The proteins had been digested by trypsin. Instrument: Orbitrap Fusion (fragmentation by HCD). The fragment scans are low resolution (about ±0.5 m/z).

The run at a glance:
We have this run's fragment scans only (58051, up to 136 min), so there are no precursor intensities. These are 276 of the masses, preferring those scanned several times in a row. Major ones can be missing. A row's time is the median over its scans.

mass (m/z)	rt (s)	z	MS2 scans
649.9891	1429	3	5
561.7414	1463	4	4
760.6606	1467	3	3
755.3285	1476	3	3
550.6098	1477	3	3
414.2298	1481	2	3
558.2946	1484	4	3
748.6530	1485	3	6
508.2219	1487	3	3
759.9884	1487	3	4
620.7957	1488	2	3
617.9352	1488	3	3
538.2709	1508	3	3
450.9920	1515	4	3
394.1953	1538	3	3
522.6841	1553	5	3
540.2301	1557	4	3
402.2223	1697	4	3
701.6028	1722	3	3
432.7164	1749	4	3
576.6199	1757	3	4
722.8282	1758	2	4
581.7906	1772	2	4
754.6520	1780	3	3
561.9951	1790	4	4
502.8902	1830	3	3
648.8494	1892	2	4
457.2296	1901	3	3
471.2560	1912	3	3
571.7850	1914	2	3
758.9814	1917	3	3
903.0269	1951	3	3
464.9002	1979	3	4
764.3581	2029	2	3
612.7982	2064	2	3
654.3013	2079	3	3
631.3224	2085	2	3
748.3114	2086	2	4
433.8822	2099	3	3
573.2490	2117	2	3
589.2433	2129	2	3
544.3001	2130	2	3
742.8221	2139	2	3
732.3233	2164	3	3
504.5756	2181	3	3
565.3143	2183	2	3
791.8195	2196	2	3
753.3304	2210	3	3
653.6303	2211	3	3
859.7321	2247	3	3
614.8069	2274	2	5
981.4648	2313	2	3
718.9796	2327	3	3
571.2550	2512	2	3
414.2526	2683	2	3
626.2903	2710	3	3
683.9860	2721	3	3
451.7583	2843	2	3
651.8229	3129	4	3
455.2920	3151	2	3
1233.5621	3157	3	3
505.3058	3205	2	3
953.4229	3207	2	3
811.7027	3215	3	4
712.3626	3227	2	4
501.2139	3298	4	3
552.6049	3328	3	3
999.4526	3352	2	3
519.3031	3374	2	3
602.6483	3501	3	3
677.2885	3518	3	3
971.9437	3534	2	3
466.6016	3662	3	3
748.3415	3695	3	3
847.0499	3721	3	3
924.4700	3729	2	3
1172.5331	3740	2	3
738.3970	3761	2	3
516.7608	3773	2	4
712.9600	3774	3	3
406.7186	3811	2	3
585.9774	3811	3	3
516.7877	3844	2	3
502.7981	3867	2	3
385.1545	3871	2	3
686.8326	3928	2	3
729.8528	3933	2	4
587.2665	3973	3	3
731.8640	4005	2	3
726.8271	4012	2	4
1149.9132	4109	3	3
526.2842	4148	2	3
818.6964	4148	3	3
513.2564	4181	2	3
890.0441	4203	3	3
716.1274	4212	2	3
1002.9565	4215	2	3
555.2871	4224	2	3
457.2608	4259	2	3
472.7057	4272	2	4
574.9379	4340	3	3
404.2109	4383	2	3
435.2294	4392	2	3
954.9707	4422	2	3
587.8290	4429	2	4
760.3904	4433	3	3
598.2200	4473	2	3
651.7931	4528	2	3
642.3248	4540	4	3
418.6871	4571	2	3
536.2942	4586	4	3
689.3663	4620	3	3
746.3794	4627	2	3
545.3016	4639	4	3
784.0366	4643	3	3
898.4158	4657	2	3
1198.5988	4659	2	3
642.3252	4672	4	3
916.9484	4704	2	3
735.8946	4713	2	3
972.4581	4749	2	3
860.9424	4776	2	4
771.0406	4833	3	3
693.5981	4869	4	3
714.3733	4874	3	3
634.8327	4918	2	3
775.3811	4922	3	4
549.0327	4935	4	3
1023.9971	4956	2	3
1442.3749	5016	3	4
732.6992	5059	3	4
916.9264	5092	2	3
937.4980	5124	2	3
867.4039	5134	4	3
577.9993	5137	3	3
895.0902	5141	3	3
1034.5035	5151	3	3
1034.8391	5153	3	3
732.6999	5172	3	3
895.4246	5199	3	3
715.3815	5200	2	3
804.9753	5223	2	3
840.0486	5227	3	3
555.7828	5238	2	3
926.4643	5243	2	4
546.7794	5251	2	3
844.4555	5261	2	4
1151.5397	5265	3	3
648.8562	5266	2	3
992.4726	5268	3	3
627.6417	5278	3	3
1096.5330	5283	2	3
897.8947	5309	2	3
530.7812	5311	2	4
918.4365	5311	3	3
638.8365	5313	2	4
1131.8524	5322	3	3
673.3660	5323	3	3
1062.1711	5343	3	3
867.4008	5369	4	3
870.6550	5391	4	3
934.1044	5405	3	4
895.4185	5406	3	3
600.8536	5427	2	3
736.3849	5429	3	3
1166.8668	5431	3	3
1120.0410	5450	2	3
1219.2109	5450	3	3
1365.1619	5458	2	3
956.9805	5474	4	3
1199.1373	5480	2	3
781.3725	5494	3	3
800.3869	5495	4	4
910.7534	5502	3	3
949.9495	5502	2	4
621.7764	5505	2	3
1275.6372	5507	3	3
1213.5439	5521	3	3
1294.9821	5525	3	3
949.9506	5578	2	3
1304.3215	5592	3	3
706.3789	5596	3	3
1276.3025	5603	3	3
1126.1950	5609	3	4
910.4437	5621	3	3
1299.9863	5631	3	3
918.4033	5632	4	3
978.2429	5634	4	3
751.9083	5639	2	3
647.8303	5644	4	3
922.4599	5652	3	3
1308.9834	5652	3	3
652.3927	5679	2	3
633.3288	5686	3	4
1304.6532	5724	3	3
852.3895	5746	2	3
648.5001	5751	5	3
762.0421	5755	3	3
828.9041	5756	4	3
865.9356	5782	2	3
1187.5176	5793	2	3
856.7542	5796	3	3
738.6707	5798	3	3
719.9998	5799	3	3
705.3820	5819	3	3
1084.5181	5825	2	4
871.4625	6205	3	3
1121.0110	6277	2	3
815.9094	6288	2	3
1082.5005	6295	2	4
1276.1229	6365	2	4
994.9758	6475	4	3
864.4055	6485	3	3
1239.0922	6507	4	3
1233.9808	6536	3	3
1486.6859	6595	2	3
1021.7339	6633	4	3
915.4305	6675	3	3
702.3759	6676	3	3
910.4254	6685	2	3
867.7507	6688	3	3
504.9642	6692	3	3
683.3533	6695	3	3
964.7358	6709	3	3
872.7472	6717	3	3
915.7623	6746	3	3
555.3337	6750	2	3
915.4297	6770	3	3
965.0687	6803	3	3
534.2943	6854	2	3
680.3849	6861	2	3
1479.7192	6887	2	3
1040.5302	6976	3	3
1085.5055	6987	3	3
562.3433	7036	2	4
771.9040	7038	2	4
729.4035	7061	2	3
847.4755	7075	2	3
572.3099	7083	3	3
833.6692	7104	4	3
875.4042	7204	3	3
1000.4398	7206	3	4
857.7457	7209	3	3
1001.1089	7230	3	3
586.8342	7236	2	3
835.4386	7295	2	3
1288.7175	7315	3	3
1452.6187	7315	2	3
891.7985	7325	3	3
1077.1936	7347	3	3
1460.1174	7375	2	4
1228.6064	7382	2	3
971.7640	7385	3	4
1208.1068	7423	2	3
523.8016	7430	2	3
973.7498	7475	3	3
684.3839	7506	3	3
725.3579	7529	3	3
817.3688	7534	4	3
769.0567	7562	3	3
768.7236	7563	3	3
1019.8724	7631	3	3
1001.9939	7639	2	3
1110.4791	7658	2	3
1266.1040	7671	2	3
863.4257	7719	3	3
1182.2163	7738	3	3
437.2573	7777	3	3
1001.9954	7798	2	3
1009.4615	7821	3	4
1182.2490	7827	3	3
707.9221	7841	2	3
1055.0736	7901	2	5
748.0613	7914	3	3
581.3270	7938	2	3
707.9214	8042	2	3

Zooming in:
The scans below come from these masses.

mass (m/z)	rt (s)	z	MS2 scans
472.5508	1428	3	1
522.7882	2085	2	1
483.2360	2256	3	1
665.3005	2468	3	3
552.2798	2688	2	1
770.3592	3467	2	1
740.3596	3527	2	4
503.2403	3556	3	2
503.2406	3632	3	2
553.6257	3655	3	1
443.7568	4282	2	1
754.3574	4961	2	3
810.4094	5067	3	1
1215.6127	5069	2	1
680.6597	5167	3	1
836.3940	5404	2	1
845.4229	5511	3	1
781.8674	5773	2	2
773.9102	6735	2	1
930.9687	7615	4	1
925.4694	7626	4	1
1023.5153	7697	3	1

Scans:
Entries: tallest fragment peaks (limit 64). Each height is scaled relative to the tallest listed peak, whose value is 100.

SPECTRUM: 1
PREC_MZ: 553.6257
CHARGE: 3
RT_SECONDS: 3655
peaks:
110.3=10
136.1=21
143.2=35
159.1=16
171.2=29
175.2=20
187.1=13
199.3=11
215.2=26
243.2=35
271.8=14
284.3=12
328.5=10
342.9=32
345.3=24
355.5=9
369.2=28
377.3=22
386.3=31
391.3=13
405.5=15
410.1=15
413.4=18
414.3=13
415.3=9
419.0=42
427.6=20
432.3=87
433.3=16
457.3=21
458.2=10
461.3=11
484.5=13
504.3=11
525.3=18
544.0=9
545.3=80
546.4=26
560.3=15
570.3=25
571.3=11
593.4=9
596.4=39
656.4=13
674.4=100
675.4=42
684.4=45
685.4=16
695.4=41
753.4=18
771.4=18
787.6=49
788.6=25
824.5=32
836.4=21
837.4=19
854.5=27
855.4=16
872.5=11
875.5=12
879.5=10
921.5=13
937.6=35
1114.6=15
Top candidate: (-17.03)-QHHALNSTLEISGLR, 99%
Ion assignments: 110.3 immonium H; 175.2 y1; 342.9 b6 2+; 345.3 y3; 369.2 b3-NH3; 377.3 b7-H2O 2+; 386.3 b7 2+ or b3; 432.3 y4; 433.3 y4 isotope; 457.3 b4; 484.5 b9-H2O 2+; 545.3 y5 or y10 2+; 570.3 b5; 571.3 b5 isotope; 656.4 y6-H2O or a6; 674.4 y6; 675.4 y6 isotope; 684.4 b6; 685.4 b6 isotope; 753.4 b7-H2O; 771.4 b7; 787.6 y7; 788.6 y7 isotope; 854.5 b8-H2O; 855.4 b8-H2O isotope; 872.5 b8; 1114.6 b10

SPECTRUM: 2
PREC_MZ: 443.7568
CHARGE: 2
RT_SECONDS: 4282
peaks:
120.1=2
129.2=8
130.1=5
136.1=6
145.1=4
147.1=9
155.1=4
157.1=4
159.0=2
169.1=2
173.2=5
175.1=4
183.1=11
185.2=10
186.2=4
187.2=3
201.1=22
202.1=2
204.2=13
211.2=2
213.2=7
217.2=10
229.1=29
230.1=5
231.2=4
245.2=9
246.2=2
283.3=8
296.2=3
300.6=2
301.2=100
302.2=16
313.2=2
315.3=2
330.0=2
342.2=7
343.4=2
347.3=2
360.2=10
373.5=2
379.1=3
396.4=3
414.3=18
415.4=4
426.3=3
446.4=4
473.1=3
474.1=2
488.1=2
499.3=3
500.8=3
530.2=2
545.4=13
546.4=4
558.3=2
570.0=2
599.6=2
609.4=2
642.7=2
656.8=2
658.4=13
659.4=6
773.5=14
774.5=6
Top candidate: LDIMLPGK, 99%
Ion assignments: 129.2 y1-H2O; 147.1 y1; 201.1 a2; 204.2 y2; 211.2 b2-H2O; 229.1 b2; 283.3 y3-H2O; 301.2 y3; 342.2 b3; 414.3 y4; 415.4 y4 isotope; 545.4 y5; 546.4 y5 isotope; 658.4 y6; 659.4 y6 isotope; 773.5 y7; 774.5 y7 isotope

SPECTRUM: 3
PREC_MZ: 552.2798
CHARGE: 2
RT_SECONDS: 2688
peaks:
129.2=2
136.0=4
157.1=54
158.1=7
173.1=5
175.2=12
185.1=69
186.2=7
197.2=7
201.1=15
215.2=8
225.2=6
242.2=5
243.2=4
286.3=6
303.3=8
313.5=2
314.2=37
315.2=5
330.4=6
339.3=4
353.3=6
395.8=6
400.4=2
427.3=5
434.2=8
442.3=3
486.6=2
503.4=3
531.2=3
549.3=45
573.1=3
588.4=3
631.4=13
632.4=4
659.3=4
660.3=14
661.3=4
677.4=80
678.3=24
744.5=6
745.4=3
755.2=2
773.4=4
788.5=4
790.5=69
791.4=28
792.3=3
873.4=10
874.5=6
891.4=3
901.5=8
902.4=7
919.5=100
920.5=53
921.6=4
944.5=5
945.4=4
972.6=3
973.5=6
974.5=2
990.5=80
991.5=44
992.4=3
Top candidate: IAELQS(+27.99)MQR, 90%
Ion assignments: 157.1 a2 or y1-H2O; 175.2 y1; 185.1 b2; 303.3 y2; 314.2 b3; 339.3 y5 2+; 395.8 y6 2+; 427.3 b4; 434.2 y3; 549.3 y4; 659.3 y5-H2O; 660.3 y5-NH3; 661.3 y5-NH3 isotope; 677.4 y5; 678.3 y5 isotope; 790.5 y6; 791.4 y6 isotope; 901.5 y7-H2O or a8; 919.5 y7; 920.5 y7 isotope; 972.6 y8-H2O; 973.5 y8-NH3; 974.5 y8-NH3 isotope; 990.5 y8; 991.5 y8 isotope

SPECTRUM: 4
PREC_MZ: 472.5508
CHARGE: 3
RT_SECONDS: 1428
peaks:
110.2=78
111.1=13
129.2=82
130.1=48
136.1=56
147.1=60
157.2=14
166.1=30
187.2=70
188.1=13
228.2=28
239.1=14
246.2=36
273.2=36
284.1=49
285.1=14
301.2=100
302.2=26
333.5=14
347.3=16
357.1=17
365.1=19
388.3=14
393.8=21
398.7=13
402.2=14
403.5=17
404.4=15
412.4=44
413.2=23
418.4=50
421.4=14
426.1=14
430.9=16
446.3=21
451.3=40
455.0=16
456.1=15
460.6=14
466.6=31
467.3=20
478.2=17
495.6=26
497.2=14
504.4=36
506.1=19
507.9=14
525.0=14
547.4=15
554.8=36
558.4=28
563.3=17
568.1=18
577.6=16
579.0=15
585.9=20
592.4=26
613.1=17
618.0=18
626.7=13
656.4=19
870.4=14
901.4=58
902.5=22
Top candidate: YHTIN[+0.9840]GHNCEVK, 90%
Ion assignments: 110.2 immonium H; 129.2 y1-H2O; 136.1 immonium Y; 147.1 y1; 246.2 y2; 273.2 a2; 301.2 b2; 393.8 y7 2+; 402.2 b3; 418.4 y11 3+; 451.3 y8 2+; 466.6 prec-H2O 3+; 478.2 y4; 507.9 y9 2+; 558.4 y10 2+; 585.9 b10 2+; 592.4 y5; 901.4 y8; 902.5 y8 isotope

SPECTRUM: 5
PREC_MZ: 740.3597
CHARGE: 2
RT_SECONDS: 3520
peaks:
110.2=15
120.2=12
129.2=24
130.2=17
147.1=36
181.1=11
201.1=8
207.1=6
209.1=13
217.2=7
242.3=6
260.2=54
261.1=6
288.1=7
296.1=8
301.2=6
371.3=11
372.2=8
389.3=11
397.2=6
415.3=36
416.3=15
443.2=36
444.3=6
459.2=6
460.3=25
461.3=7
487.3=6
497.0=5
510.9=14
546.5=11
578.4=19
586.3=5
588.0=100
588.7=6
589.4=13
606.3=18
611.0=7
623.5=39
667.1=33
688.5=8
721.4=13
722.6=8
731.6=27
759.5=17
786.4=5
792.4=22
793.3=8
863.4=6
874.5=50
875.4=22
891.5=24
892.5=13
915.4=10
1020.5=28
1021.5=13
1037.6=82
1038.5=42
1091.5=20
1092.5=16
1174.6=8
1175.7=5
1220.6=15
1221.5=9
Top candidate: FSAHYDAVEAELK, 99%
Ion assignments: 110.2 immonium H; 129.2 y1-H2O; 147.1 y1; 207.1 a2; 217.2 b2-H2O; 242.3 y2-H2O; 260.2 y2; 288.1 b3-H2O; 371.3 y3-H2O or y7-H2O 2+; 389.3 y3; 415.3 a4; 443.2 b4; 444.3 b4 isotope; 460.3 y4; 461.3 y4 isotope; 546.5 b10 2+; 578.4 a5; 588.0 y10 2+; 589.4 y5; 606.3 b5; 611.0 b11 2+; 623.5 y11 2+; 667.1 y12 2+; 688.5 y6; 721.4 b6; 731.6 prec-H2O 2+; 759.5 y7; 792.4 b7; 793.3 b7 isotope; 863.4 a8; 874.5 y8; 875.4 y8 isotope; 891.5 b8; 892.5 b8 isotope; 1020.5 b9; 1021.5 b9 isotope; 1037.6 y9; 1038.5 y9 isotope; 1091.5 b10; 1092.5 b10 isotope; 1174.6 y10; 1175.7 y10 isotope; 1220.6 b11; 1221.5 b11 isotope

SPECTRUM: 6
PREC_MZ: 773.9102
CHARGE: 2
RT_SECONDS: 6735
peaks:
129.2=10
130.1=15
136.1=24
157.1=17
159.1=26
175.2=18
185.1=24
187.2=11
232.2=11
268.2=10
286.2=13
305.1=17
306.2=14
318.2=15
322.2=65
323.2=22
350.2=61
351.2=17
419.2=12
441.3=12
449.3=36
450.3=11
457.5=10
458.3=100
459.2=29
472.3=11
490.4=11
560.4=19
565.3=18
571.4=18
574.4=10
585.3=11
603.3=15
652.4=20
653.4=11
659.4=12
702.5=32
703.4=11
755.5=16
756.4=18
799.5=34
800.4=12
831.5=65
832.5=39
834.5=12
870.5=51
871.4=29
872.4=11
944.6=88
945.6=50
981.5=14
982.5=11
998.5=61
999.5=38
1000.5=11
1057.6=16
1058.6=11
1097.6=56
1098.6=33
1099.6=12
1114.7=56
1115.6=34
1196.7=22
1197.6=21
Top candidate: LATM(+15.99)GLIEMIPWR, 99%
Ion assignments: 157.1 a2 or y1-H2O; 159.1 immonium W; 175.2 y1; 185.1 b2; 268.2 b3-H2O; 286.2 b3; 441.3 y3-NH3; 458.3 y3; 459.2 y3 isotope; 472.3 b5-H2O; 490.4 b5; 571.4 y4; 585.3 b6-H2O; 603.3 b6; 702.5 y5; 703.4 y5 isotope; 831.5 y6; 832.5 y6 isotope; 944.6 y7; 945.6 y7 isotope; 1057.6 y8; 1058.6 y8 isotope; 1097.6 y9-NH3; 1098.6 y9-NH3 isotope; 1114.7 y9; 1115.6 y9 isotope

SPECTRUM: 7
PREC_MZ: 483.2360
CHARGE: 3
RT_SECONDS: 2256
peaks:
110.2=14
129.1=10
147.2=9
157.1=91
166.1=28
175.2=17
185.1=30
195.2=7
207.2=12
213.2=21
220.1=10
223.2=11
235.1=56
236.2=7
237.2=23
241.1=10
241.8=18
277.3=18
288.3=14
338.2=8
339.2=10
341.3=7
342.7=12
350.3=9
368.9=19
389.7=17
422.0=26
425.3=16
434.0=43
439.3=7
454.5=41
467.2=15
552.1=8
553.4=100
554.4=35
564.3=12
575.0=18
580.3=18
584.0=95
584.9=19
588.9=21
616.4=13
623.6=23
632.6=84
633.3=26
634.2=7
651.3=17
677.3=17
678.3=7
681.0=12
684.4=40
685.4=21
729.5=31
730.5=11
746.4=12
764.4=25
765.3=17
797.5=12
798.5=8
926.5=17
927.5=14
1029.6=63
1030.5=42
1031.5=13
Top candidate: SPPHCELMAGHLR, 90%
Ion assignments: 110.2 immonium H; 157.1 a2 or y1-H2O; 175.2 y1; 185.1 b2; 213.2 y3 2+; 241.8 y4 2+; 277.3 y5 2+; 288.3 y2; 342.7 y6 2+; 425.3 y3; 439.3 b8-H2O 2+; 454.5 y12 3+; 553.4 y5; 554.4 y5 isotope; 575.0 y10-H2O 2+; 584.0 y10 2+; 632.6 y11 2+; 651.3 b6; 681.0 y12 2+; 684.4 y6; 685.4 y6 isotope; 746.4 b7-H2O; 764.4 b7; 797.5 y7; 798.5 y7 isotope; 926.5 y8; 1029.6 y9; 1030.5 y9 isotope

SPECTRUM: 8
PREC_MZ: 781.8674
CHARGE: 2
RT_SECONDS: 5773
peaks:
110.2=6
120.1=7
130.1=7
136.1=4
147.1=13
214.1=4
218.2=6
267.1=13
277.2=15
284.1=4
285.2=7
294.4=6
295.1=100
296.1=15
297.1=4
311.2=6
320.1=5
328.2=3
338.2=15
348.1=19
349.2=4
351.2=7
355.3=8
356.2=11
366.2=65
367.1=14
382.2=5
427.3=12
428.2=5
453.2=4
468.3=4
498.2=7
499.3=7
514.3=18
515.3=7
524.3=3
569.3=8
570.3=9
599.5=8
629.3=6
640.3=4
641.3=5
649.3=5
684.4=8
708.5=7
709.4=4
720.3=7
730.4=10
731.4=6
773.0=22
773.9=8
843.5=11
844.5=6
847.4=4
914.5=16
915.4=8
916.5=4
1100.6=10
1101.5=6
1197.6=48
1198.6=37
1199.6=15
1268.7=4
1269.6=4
Top candidate: (+27.99)-EHAPWALTDYGFK, 75%
Ion assignments: 110.2 immonium H; 120.1 immonium F; 136.1 immonium Y; 147.1 y1; 267.1 a2; 277.2 y2-NH3 or b2-H2O; 295.1 b2; 338.2 a3; 348.1 b3-H2O; 351.2 y3; 366.2 b3; 367.1 b3 isotope; 514.3 y4; 515.3 y4 isotope; 599.5 y10 2+; 629.3 y5; 649.3 b5; 720.3 b6; 730.4 y6; 731.4 y6 isotope; 773.0 prec-H2O 2+; 843.5 y7; 844.5 y7 isotope; 914.5 y8; 915.4 y8 isotope; 1100.6 y9; 1101.5 y9 isotope; 1197.6 y10; 1198.6 y10 isotope; 1268.7 y11; 1269.6 b11

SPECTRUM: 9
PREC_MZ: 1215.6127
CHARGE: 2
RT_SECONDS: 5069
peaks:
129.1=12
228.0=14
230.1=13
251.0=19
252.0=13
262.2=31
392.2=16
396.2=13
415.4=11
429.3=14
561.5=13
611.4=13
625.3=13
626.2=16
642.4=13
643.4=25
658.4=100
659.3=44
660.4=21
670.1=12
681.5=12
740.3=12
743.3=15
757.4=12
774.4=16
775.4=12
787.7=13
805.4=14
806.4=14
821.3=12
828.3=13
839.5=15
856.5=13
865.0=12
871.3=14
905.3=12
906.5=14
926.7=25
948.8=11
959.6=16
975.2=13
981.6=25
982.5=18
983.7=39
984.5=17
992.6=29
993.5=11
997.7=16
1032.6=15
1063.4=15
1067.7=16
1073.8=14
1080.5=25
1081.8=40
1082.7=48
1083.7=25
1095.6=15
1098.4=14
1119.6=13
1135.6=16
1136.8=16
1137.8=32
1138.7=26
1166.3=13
Top candidate: VPAGVQELTHCPDTPLLPPSDSR isolated at M+1, 50%
Ion assignments: 262.2 y2; 396.2 a5; 561.5 y5; 658.4 y6; 659.3 y6 isotope; 681.5 b7; 981.6 y9; 982.5 y9 isotope; 983.7 b19 2+; 1032.6 b10; 1081.8 y20 2+; 1082.7 y10; 1083.7 y10 isotope; 1135.6 b11

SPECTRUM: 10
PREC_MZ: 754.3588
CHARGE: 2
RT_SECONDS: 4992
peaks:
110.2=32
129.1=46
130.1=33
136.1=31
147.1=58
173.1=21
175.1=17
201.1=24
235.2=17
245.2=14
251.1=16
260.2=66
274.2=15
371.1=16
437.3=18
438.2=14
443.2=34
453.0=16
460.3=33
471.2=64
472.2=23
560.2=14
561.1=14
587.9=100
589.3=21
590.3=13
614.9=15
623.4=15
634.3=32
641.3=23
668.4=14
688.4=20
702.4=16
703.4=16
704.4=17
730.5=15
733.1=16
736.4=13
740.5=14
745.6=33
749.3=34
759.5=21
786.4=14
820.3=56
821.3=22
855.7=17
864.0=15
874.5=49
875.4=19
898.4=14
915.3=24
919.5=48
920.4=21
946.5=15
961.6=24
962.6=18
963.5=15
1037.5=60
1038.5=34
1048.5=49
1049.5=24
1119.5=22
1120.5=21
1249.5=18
Relative to scan 5, the neutral mass is about 28.00 Da heavier. The peaks in common include scan 5's y4, y5, y6, y7, y8, y9, y10 2+ and y11 2+. Moved by the same mass: that scan's b4 to 471.2, b5 to 634.3, b6 to 749.3, b7 to 820.3, b8 to 919.5.
Top candidate: (+27.99)-FSAHYDAVEAELK, 60% or FS(+27.99)AHYDAVEAELK, 30%
Ion assignments for the leading candidate: 110.2 immonium H; 129.1 y1-H2O; 136.1 immonium Y; 147.1 y1; 235.2 a2; 245.2 b2-H2O; 260.2 y2; 460.3 y4; 471.2 b4; 472.2 b4 isotope; 587.9 y10 2+; 589.3 y5; 623.4 y11 2+; 634.3 b5; 688.4 y6; 745.6 prec-H2O 2+; 749.3 b6; 759.5 y7; 820.3 b7; 821.3 b7 isotope; 874.5 y8; 875.4 y8 isotope; 919.5 b8; 920.4 b8 isotope; 1037.5 y9; 1038.5 y9 isotope; 1048.5 b9; 1049.5 b9 isotope; 1119.5 b10

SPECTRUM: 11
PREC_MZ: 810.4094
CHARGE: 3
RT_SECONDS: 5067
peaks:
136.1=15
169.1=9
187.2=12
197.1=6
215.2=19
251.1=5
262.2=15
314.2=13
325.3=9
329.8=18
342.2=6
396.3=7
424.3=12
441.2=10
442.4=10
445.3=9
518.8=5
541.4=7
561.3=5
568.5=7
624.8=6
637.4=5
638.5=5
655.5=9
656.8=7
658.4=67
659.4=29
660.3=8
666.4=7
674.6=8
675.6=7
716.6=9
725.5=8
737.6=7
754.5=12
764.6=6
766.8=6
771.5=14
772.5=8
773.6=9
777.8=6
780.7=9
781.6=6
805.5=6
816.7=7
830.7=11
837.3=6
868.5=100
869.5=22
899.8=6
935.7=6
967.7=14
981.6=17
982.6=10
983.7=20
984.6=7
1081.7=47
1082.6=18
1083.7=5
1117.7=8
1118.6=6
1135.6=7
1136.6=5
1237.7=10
Top candidate: VPAGVQELTHCPDTPLLPPSDSR, 90%
Ion assignments: 169.1 a2; 197.1 b2; 262.2 y2; 325.3 b4; 329.8 y6 2+; 396.3 a5; 424.3 b5; 561.3 y5; 568.5 b11 2+; 658.4 y6; 659.4 y6 isotope; 674.6 b13 2+; 754.5 y7-NH3; 764.6 b15-H2O 2+; 771.5 y7; 772.5 y7 isotope; 773.6 b15 2+; 981.6 y9; 982.6 y9 isotope; 983.7 b19 2+; 1081.7 y20 2+; 1082.6 y10; 1083.7 y10 isotope; 1135.6 b11; 1136.6 b11 isotope

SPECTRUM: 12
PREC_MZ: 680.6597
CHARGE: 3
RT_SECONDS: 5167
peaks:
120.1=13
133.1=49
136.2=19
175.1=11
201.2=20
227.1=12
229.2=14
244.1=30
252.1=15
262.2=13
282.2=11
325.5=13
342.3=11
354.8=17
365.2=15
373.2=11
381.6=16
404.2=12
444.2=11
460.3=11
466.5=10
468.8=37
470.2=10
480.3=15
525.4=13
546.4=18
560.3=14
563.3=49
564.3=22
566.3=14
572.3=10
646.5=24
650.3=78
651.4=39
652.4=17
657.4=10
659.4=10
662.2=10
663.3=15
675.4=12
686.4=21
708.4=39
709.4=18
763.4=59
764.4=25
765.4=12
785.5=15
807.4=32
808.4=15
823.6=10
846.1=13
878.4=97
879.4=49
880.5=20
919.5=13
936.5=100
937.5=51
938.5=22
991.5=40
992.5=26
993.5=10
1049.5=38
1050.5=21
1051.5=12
Top candidate: NHLN[+0.9840]GNGVEIIDISPMGCR, 60% or NHLNGN[+0.9840]GVEIIDISPMGCR, 25%
Ion assignments for the leading candidate: 175.1 y1; 252.1 b2; 282.2 y5 2+; 354.8 b7 2+; 365.2 b3; 404.2 b8 2+; 468.8 b9 2+; 480.3 b4; 525.4 b10 2+; 563.3 y5; 564.3 y5 isotope; 650.3 y6; 708.4 b7; 709.4 b7 isotope; 763.4 y7; 764.4 y7 isotope; 807.4 b8; 808.4 b8 isotope; 878.4 y8; 879.4 y8 isotope; 936.5 b9; 937.5 b9 isotope; 991.5 y9; 992.5 y9 isotope; 1049.5 b10; 1050.5 b10 isotope

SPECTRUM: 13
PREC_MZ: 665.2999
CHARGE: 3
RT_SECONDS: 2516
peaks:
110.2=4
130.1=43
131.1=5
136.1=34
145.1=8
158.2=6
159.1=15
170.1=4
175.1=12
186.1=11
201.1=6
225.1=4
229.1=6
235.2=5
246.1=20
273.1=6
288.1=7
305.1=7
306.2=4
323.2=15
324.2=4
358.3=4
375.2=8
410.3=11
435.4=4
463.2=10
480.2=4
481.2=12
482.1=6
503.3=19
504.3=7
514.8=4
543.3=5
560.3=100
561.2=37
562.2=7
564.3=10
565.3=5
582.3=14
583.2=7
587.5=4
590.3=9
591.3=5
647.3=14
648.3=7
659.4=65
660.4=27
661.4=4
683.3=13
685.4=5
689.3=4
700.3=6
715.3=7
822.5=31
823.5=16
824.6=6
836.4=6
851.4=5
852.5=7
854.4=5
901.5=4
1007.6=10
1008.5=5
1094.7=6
Top candidate: unassigned

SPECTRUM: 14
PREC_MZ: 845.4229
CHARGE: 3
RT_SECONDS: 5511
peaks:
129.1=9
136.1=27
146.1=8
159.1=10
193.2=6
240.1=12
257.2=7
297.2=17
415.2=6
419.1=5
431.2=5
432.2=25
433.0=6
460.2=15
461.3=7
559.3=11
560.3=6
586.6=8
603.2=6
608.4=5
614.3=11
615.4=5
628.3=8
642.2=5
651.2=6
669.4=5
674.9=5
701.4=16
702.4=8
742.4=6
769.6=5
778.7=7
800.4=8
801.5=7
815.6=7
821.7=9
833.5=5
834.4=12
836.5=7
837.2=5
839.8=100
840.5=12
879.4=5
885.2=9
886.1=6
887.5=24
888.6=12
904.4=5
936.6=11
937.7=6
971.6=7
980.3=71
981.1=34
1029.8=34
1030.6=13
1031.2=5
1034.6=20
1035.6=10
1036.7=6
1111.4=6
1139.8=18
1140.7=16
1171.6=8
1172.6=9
Top candidate: QQGYVSTEELVEHFSVSPQTIR, 99%
Ion assignments: 129.1 b2 2+; 136.1 immonium Y; 240.1 b2-NH3; 257.2 b2; 297.2 b3-NH3; 460.2 b4-NH3; 559.3 b5-NH3; 586.6 y10 2+; 614.3 y5; 615.4 y5 isotope; 701.4 y6; 702.4 y6 isotope; 800.4 y7; 821.7 y14 2+; 839.8 prec-H2O 3+; 887.5 y8; 888.6 y8 isotope; 936.6 y16 2+; 980.3 y17 2+; 1029.8 y18 2+; 1034.6 y9; 1035.6 y9 isotope; 1111.4 y19 2+; 1139.8 y20 2+; 1171.6 y10

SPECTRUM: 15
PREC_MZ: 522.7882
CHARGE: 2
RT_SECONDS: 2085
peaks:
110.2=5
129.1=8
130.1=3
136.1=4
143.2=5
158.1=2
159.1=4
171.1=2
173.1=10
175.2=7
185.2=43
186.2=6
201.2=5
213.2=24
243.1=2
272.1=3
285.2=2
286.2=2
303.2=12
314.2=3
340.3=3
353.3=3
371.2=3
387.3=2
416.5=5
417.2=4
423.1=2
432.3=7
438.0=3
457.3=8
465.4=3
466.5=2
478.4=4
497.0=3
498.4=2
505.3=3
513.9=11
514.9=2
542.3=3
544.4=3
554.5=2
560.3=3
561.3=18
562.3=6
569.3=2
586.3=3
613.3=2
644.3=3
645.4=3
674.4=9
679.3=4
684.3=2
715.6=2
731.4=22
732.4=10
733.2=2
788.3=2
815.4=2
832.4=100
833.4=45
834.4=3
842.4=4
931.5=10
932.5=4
Top candidate: IVTGIEEQR, 99%
Ion assignments: 158.1 y1-NH3; 175.2 y1; 185.2 a2; 213.2 b2; 285.2 y2-H2O; 303.2 y2; 314.2 b3; 353.3 b4-H2O; 371.2 b4; 432.3 y3; 513.9 prec-H2O 2+; 561.3 y4; 562.3 y4 isotope; 674.4 y5; 731.4 y6; 732.4 y6 isotope; 832.4 y7; 833.4 y7 isotope; 931.5 y8; 932.5 y8 isotope

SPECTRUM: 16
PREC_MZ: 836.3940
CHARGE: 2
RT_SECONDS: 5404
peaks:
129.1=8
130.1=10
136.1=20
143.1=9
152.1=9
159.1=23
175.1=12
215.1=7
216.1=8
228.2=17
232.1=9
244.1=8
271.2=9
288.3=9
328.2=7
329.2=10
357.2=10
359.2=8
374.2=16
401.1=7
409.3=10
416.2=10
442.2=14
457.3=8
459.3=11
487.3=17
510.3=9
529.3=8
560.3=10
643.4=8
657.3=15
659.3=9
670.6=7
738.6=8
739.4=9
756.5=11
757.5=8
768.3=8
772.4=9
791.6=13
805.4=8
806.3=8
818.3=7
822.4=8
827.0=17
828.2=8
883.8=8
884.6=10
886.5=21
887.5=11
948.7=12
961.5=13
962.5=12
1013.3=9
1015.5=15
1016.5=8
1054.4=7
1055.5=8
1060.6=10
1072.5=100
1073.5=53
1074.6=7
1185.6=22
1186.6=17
Top candidate: AAQCLLGENDFTSFR, 65% or AAQCLIGENDFTSFR, 20%
Ion assignments for the leading candidate: 143.1 b2; 175.1 y1; 271.2 b3; 357.2 b4-NH3; 374.2 b4; 409.3 y3; 459.3 a5; 487.3 b5; 510.3 y4; 657.3 y5 or b7; 768.3 b8-H2O; 772.4 y6; 886.5 y7; 887.5 y7 isotope; 1015.5 y8 or b10; 1054.4 y9-H2O; 1055.5 y9-NH3; 1072.5 y9; 1073.5 y9 isotope; 1185.6 y10; 1186.6 y10 isotope

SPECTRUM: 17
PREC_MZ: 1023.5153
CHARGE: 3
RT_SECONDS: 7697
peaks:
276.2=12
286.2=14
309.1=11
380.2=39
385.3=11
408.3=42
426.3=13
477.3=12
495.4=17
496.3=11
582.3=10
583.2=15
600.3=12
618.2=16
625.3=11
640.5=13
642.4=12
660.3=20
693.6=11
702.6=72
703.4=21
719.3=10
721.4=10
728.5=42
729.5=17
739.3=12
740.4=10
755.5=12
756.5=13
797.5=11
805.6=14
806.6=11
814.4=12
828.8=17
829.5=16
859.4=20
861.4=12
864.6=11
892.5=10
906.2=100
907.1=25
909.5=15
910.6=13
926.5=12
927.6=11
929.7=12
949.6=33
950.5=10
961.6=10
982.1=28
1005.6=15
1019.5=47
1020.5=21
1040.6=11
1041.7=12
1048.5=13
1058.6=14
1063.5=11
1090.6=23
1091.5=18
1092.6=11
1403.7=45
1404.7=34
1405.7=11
Top candidate: LATMSNPVLMLSPGPGVPSEAGCMPELLTR, 90%
Ion assignments: 276.2 y2; 286.2 b3; 600.3 b6-H2O; 618.2 b6; 702.6 y13 2+; 728.5 y6; 729.5 y6 isotope; 755.5 b15 2+; 814.4 b8; 828.8 y16 2+; 859.4 y7; 906.2 y18 2+; 909.5 b9-H2O; 949.6 y19 2+; 1019.5 y9; 1020.5 y9 isotope; 1058.6 b10; 1090.6 y10; 1091.5 y10 isotope; 1403.7 y13; 1404.7 y13 isotope

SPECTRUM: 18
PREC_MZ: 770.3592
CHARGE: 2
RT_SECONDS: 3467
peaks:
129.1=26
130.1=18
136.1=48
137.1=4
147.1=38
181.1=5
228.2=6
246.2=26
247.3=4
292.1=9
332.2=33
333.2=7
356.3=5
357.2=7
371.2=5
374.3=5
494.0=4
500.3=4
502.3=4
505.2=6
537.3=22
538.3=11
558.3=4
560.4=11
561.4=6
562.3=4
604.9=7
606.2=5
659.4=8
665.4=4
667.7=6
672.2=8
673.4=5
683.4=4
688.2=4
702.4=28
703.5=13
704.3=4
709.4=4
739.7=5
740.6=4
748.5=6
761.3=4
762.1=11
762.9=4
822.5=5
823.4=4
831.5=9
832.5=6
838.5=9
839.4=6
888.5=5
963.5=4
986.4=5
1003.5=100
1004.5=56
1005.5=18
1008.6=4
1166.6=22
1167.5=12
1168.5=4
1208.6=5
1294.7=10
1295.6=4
Top candidate: (+27.99)-FRPGTDEGDYQVK, 75%
Ion assignments: 129.1 y1-H2O; 136.1 immonium Y; 147.1 y1; 228.2 y2-H2O; 246.2 y2; 332.2 b2; 356.3 y3-H2O; 357.2 y3-NH3; 374.3 y3; 537.3 y4; 604.9 y11 2+; 702.4 b6; 703.5 b6 isotope; 709.4 y6; 831.5 b7; 832.5 b7 isotope; 838.5 y7; 839.4 y7 isotope; 888.5 b8; 986.4 b9-NH3; 1003.5 b9; 1004.5 b9 isotope; 1166.6 b10; 1167.5 b10 isotope; 1208.6 y11; 1294.7 b11; 1295.6 b11 isotope

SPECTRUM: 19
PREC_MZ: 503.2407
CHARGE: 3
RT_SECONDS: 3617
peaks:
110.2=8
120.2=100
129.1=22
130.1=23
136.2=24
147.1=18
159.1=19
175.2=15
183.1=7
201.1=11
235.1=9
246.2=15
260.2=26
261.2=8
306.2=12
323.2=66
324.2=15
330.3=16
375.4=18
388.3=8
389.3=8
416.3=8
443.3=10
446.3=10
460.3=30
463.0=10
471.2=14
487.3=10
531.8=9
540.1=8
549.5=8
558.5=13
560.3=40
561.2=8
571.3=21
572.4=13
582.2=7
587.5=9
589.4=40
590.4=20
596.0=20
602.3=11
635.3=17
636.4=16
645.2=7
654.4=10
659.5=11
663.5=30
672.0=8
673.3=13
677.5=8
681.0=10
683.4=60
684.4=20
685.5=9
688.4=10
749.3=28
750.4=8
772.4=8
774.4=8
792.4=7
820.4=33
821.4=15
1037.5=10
Top candidate: (+27.99)-FSAHYDAVEAELK, 40% or FS(+27.99)AHYDAVEAELK, 35%
Ion assignments for the leading candidate: 110.2 immonium H; 120.2 immonium F; 129.1 y1-H2O; 130.1 y1-NH3; 136.2 immonium Y; 147.1 y1; 235.1 a2; 260.2 y2; 306.2 a3; 375.4 b6 2+; 460.3 y4; 471.2 b4; 560.3 b10 2+; 571.3 y5-H2O; 589.4 y5; 590.4 y5 isotope; 688.4 y6; 749.3 b6; 750.4 b6 isotope; 820.4 b7; 821.4 b7 isotope; 1037.5 y9

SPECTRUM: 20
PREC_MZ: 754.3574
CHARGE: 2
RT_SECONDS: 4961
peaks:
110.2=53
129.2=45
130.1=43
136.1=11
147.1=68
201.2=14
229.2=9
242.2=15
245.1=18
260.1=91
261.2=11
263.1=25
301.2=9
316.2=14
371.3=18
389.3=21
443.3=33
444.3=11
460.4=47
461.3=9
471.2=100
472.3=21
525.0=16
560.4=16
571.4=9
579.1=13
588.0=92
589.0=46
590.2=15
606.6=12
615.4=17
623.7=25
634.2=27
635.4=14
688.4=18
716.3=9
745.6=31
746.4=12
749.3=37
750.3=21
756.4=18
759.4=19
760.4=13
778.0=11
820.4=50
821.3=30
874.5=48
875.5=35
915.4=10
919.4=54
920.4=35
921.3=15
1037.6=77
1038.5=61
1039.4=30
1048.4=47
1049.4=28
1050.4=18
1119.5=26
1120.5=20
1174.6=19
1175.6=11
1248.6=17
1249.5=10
Top candidate: FS(+27.99)AHYDAVEAELK, 45% or (+27.99)-FSAHYDAVEAELK, 40%
Ion assignments for the leading candidate: 110.2 immonium H; 129.2 y1-H2O; 136.1 immonium Y; 147.1 y1; 242.2 y2-H2O; 245.1 b2-H2O; 260.1 y2; 263.1 b2; 316.2 b3-H2O; 371.3 y3-H2O or y7-H2O 2+; 389.3 y3; 443.3 y4-NH3 or a4; 460.4 y4; 461.3 y4 isotope; 471.2 b4; 472.3 b4 isotope; 525.0 b9 2+; 560.4 b10 2+; 571.4 y5-H2O; 588.0 y10 2+; 634.2 b5; 635.4 b5 isotope; 688.4 y6; 745.6 prec-H2O 2+; 749.3 b6; 750.3 b6 isotope; 759.4 y7; 820.4 b7; 821.3 b7 isotope; 874.5 y8; 875.5 y8 isotope; 919.4 b8; 920.4 b8 isotope; 1037.6 y9; 1038.5 y9 isotope; 1048.4 b9; 1049.4 b9 isotope; 1119.5 b10; 1120.5 b10 isotope; 1174.6 y10; 1175.6 y10 isotope; 1248.6 b11; 1249.5 b11 isotope

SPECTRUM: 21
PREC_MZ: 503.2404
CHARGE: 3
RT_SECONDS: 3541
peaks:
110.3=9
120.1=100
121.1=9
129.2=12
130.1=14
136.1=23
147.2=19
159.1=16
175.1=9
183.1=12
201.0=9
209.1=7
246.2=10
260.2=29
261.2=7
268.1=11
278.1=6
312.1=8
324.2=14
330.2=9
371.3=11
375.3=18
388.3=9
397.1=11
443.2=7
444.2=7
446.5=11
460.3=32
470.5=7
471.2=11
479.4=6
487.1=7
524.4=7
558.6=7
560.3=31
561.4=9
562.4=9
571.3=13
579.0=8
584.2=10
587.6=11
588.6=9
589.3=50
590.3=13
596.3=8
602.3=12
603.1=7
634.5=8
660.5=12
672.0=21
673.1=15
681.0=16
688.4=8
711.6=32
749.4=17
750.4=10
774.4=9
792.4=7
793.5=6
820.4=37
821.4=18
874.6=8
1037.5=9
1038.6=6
Against scan 5, the neutral mass is about 27.99 Da heavier. Recurring here: that scan's y1, y2, y4, y5, y6, y8 and y9. Shifted by that mass, divided by the ion's charge: that scan's b4 to 471.2, b6 to 749.4, b7 to 820.4, b10 2+ to 560.3, y12 2+ to 681.0.
Top candidate: FS(+27.99)AHYDAVEAELK, 60% or (+27.99)-FSAHYDAVEAELK, 30%
Ion assignments for the leading candidate: 120.1 immonium F; 129.2 y1-H2O; 130.1 y1-NH3; 136.1 immonium Y; 147.2 y1; 260.2 y2; 371.3 y3-H2O or y7-H2O 2+; 375.3 b6 2+; 460.3 y4; 471.2 b4; 560.3 b10 2+; 571.3 y5-H2O; 579.0 y10-H2O 2+; 589.3 y5; 590.3 y5 isotope; 681.0 y12 2+; 688.4 y6; 749.4 b6; 750.4 b6 isotope; 820.4 b7; 821.4 b7 isotope; 874.6 y8; 1037.5 y9; 1038.6 y9 isotope

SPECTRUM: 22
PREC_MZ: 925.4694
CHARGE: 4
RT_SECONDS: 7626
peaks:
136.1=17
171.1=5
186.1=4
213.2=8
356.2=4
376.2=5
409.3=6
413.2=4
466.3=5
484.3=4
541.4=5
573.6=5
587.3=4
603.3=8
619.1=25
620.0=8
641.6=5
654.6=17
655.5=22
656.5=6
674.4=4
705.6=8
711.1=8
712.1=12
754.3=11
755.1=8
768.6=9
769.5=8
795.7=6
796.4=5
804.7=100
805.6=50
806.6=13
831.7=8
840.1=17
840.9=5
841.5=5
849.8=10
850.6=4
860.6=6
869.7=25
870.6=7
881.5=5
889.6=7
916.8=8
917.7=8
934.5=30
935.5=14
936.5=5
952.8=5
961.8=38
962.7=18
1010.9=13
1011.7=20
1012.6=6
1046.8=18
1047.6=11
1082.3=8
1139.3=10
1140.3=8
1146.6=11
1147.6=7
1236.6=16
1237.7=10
Top candidate: TPPLGPQDQPDYLNAAVALETSLAPEELLNHTQR, 99%
Ion assignments: 136.1 immonium Y; 171.1 a2; 409.3 b4; 466.3 b5; 541.4 y4; 619.1 y10 2+; 641.6 y17 3+; 654.6 y11 2+; 655.5 y5; 656.5 y5 isotope; 711.1 y12 2+; 712.1 b13 2+; 768.6 y6; 804.7 b15 2+; 840.1 b16 2+; 869.7 y15 2+; 881.5 y7; 889.6 b17 2+; 934.5 b9; 935.5 b9 isotope; 961.8 y17 2+; 1010.9 y18 2+ or y8; 1046.8 y19 2+; 1082.3 y20 2+; 1139.3 y21 2+; 1146.6 b11; 1147.6 b11 isotope; 1236.6 y10; 1237.7 y10 isotope

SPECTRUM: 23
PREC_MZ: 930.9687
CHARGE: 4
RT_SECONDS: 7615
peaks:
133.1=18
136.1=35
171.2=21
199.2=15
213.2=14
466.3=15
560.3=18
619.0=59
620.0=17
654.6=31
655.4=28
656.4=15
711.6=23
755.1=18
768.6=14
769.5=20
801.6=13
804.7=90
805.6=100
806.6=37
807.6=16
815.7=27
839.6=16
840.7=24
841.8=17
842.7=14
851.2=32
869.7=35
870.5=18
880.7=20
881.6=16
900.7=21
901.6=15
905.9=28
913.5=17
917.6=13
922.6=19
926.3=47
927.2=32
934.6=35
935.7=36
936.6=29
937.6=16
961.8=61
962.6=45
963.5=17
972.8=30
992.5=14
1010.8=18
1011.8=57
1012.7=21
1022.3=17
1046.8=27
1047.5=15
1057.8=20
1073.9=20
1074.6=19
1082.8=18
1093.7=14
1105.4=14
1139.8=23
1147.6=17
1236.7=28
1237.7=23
Against scan 22, the neutral mass is about 22.00 Da heavier. Recurring here: that scan's b5, b9, y6, y10, y10 2+ and y11 2+. Shifted by that mass, divided by the ion's charge: scan 22's y19 2+ to 1057.8.
Top candidate: TPPLGPQDQPDYLNAAVALETSLAPEELLNHTQR + a sodium ion in place of a proton (+21.982 Da) (site open), 90%
Ion assignments: 136.1 immonium Y; 171.2 a2; 199.2 b2; 466.3 b5; 619.0 y10 2+; 654.6 y11 2+; 768.6 y6; 880.7 y15 2+ or b17-H2O 2+; 917.6 b9-NH3; 934.6 b9; 972.8 y17 2+ or y26 3+; 1010.8 y8; 1022.3 y18 2+; 1057.8 y19 2+; 1139.8 y9; 1236.7 y10; 1237.7 y10 isotope

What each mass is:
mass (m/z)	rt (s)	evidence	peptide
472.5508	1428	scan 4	YHTIN[+0.9840]GHNCEVK
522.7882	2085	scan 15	IVTGIEEQR
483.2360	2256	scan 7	SPPHCELMAGHLR
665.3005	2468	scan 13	unlabelled
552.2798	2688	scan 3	IAELQS(+27.99)MQR
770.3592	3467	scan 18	(+27.99)-FRPGTDEGDYQVK (uncertain)
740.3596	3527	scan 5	FSAHYDAVEAELK
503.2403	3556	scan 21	FS(+27.99)AHYDAVEAELK (site uncertain)
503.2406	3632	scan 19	(+27.99)-FSAHYDAVEAELK (only a guess)
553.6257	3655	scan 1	(-17.03)-QHHALNSTLEISGLR
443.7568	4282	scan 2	LDIMLPGK
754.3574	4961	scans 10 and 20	(+27.99)-FSAHYDAVEAELK (site uncertain)
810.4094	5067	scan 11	VPAGVQELTHCPDTPLLPPSDSR
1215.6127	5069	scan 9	VPAGVQELTHCPDTPLLPPSDSR isolated at M+1 (uncertain)
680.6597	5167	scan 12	NHLN[+0.9840]GNGVEIIDISPMGCR (site uncertain)
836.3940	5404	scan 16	AAQCLLGENDFTSFR (I or L uncertain)
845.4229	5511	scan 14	QQGYVSTEELVEHFSVSPQTIR
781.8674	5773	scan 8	(+27.99)-EHAPWALTDYGFK (uncertain)
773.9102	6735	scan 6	LATM(+15.99)GLIEMIPWR
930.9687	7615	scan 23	TPPLGPQDQPDYLNAAVALETSLAPEELLNHTQR with a sodium ion in place of a proton (+21.982 Da); the site is not settled
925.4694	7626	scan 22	TPPLGPQDQPDYLNAAVALETSLAPEELLNHTQR
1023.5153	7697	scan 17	LATMSNPVLMLSPGPGVPSEAGCMPELLTR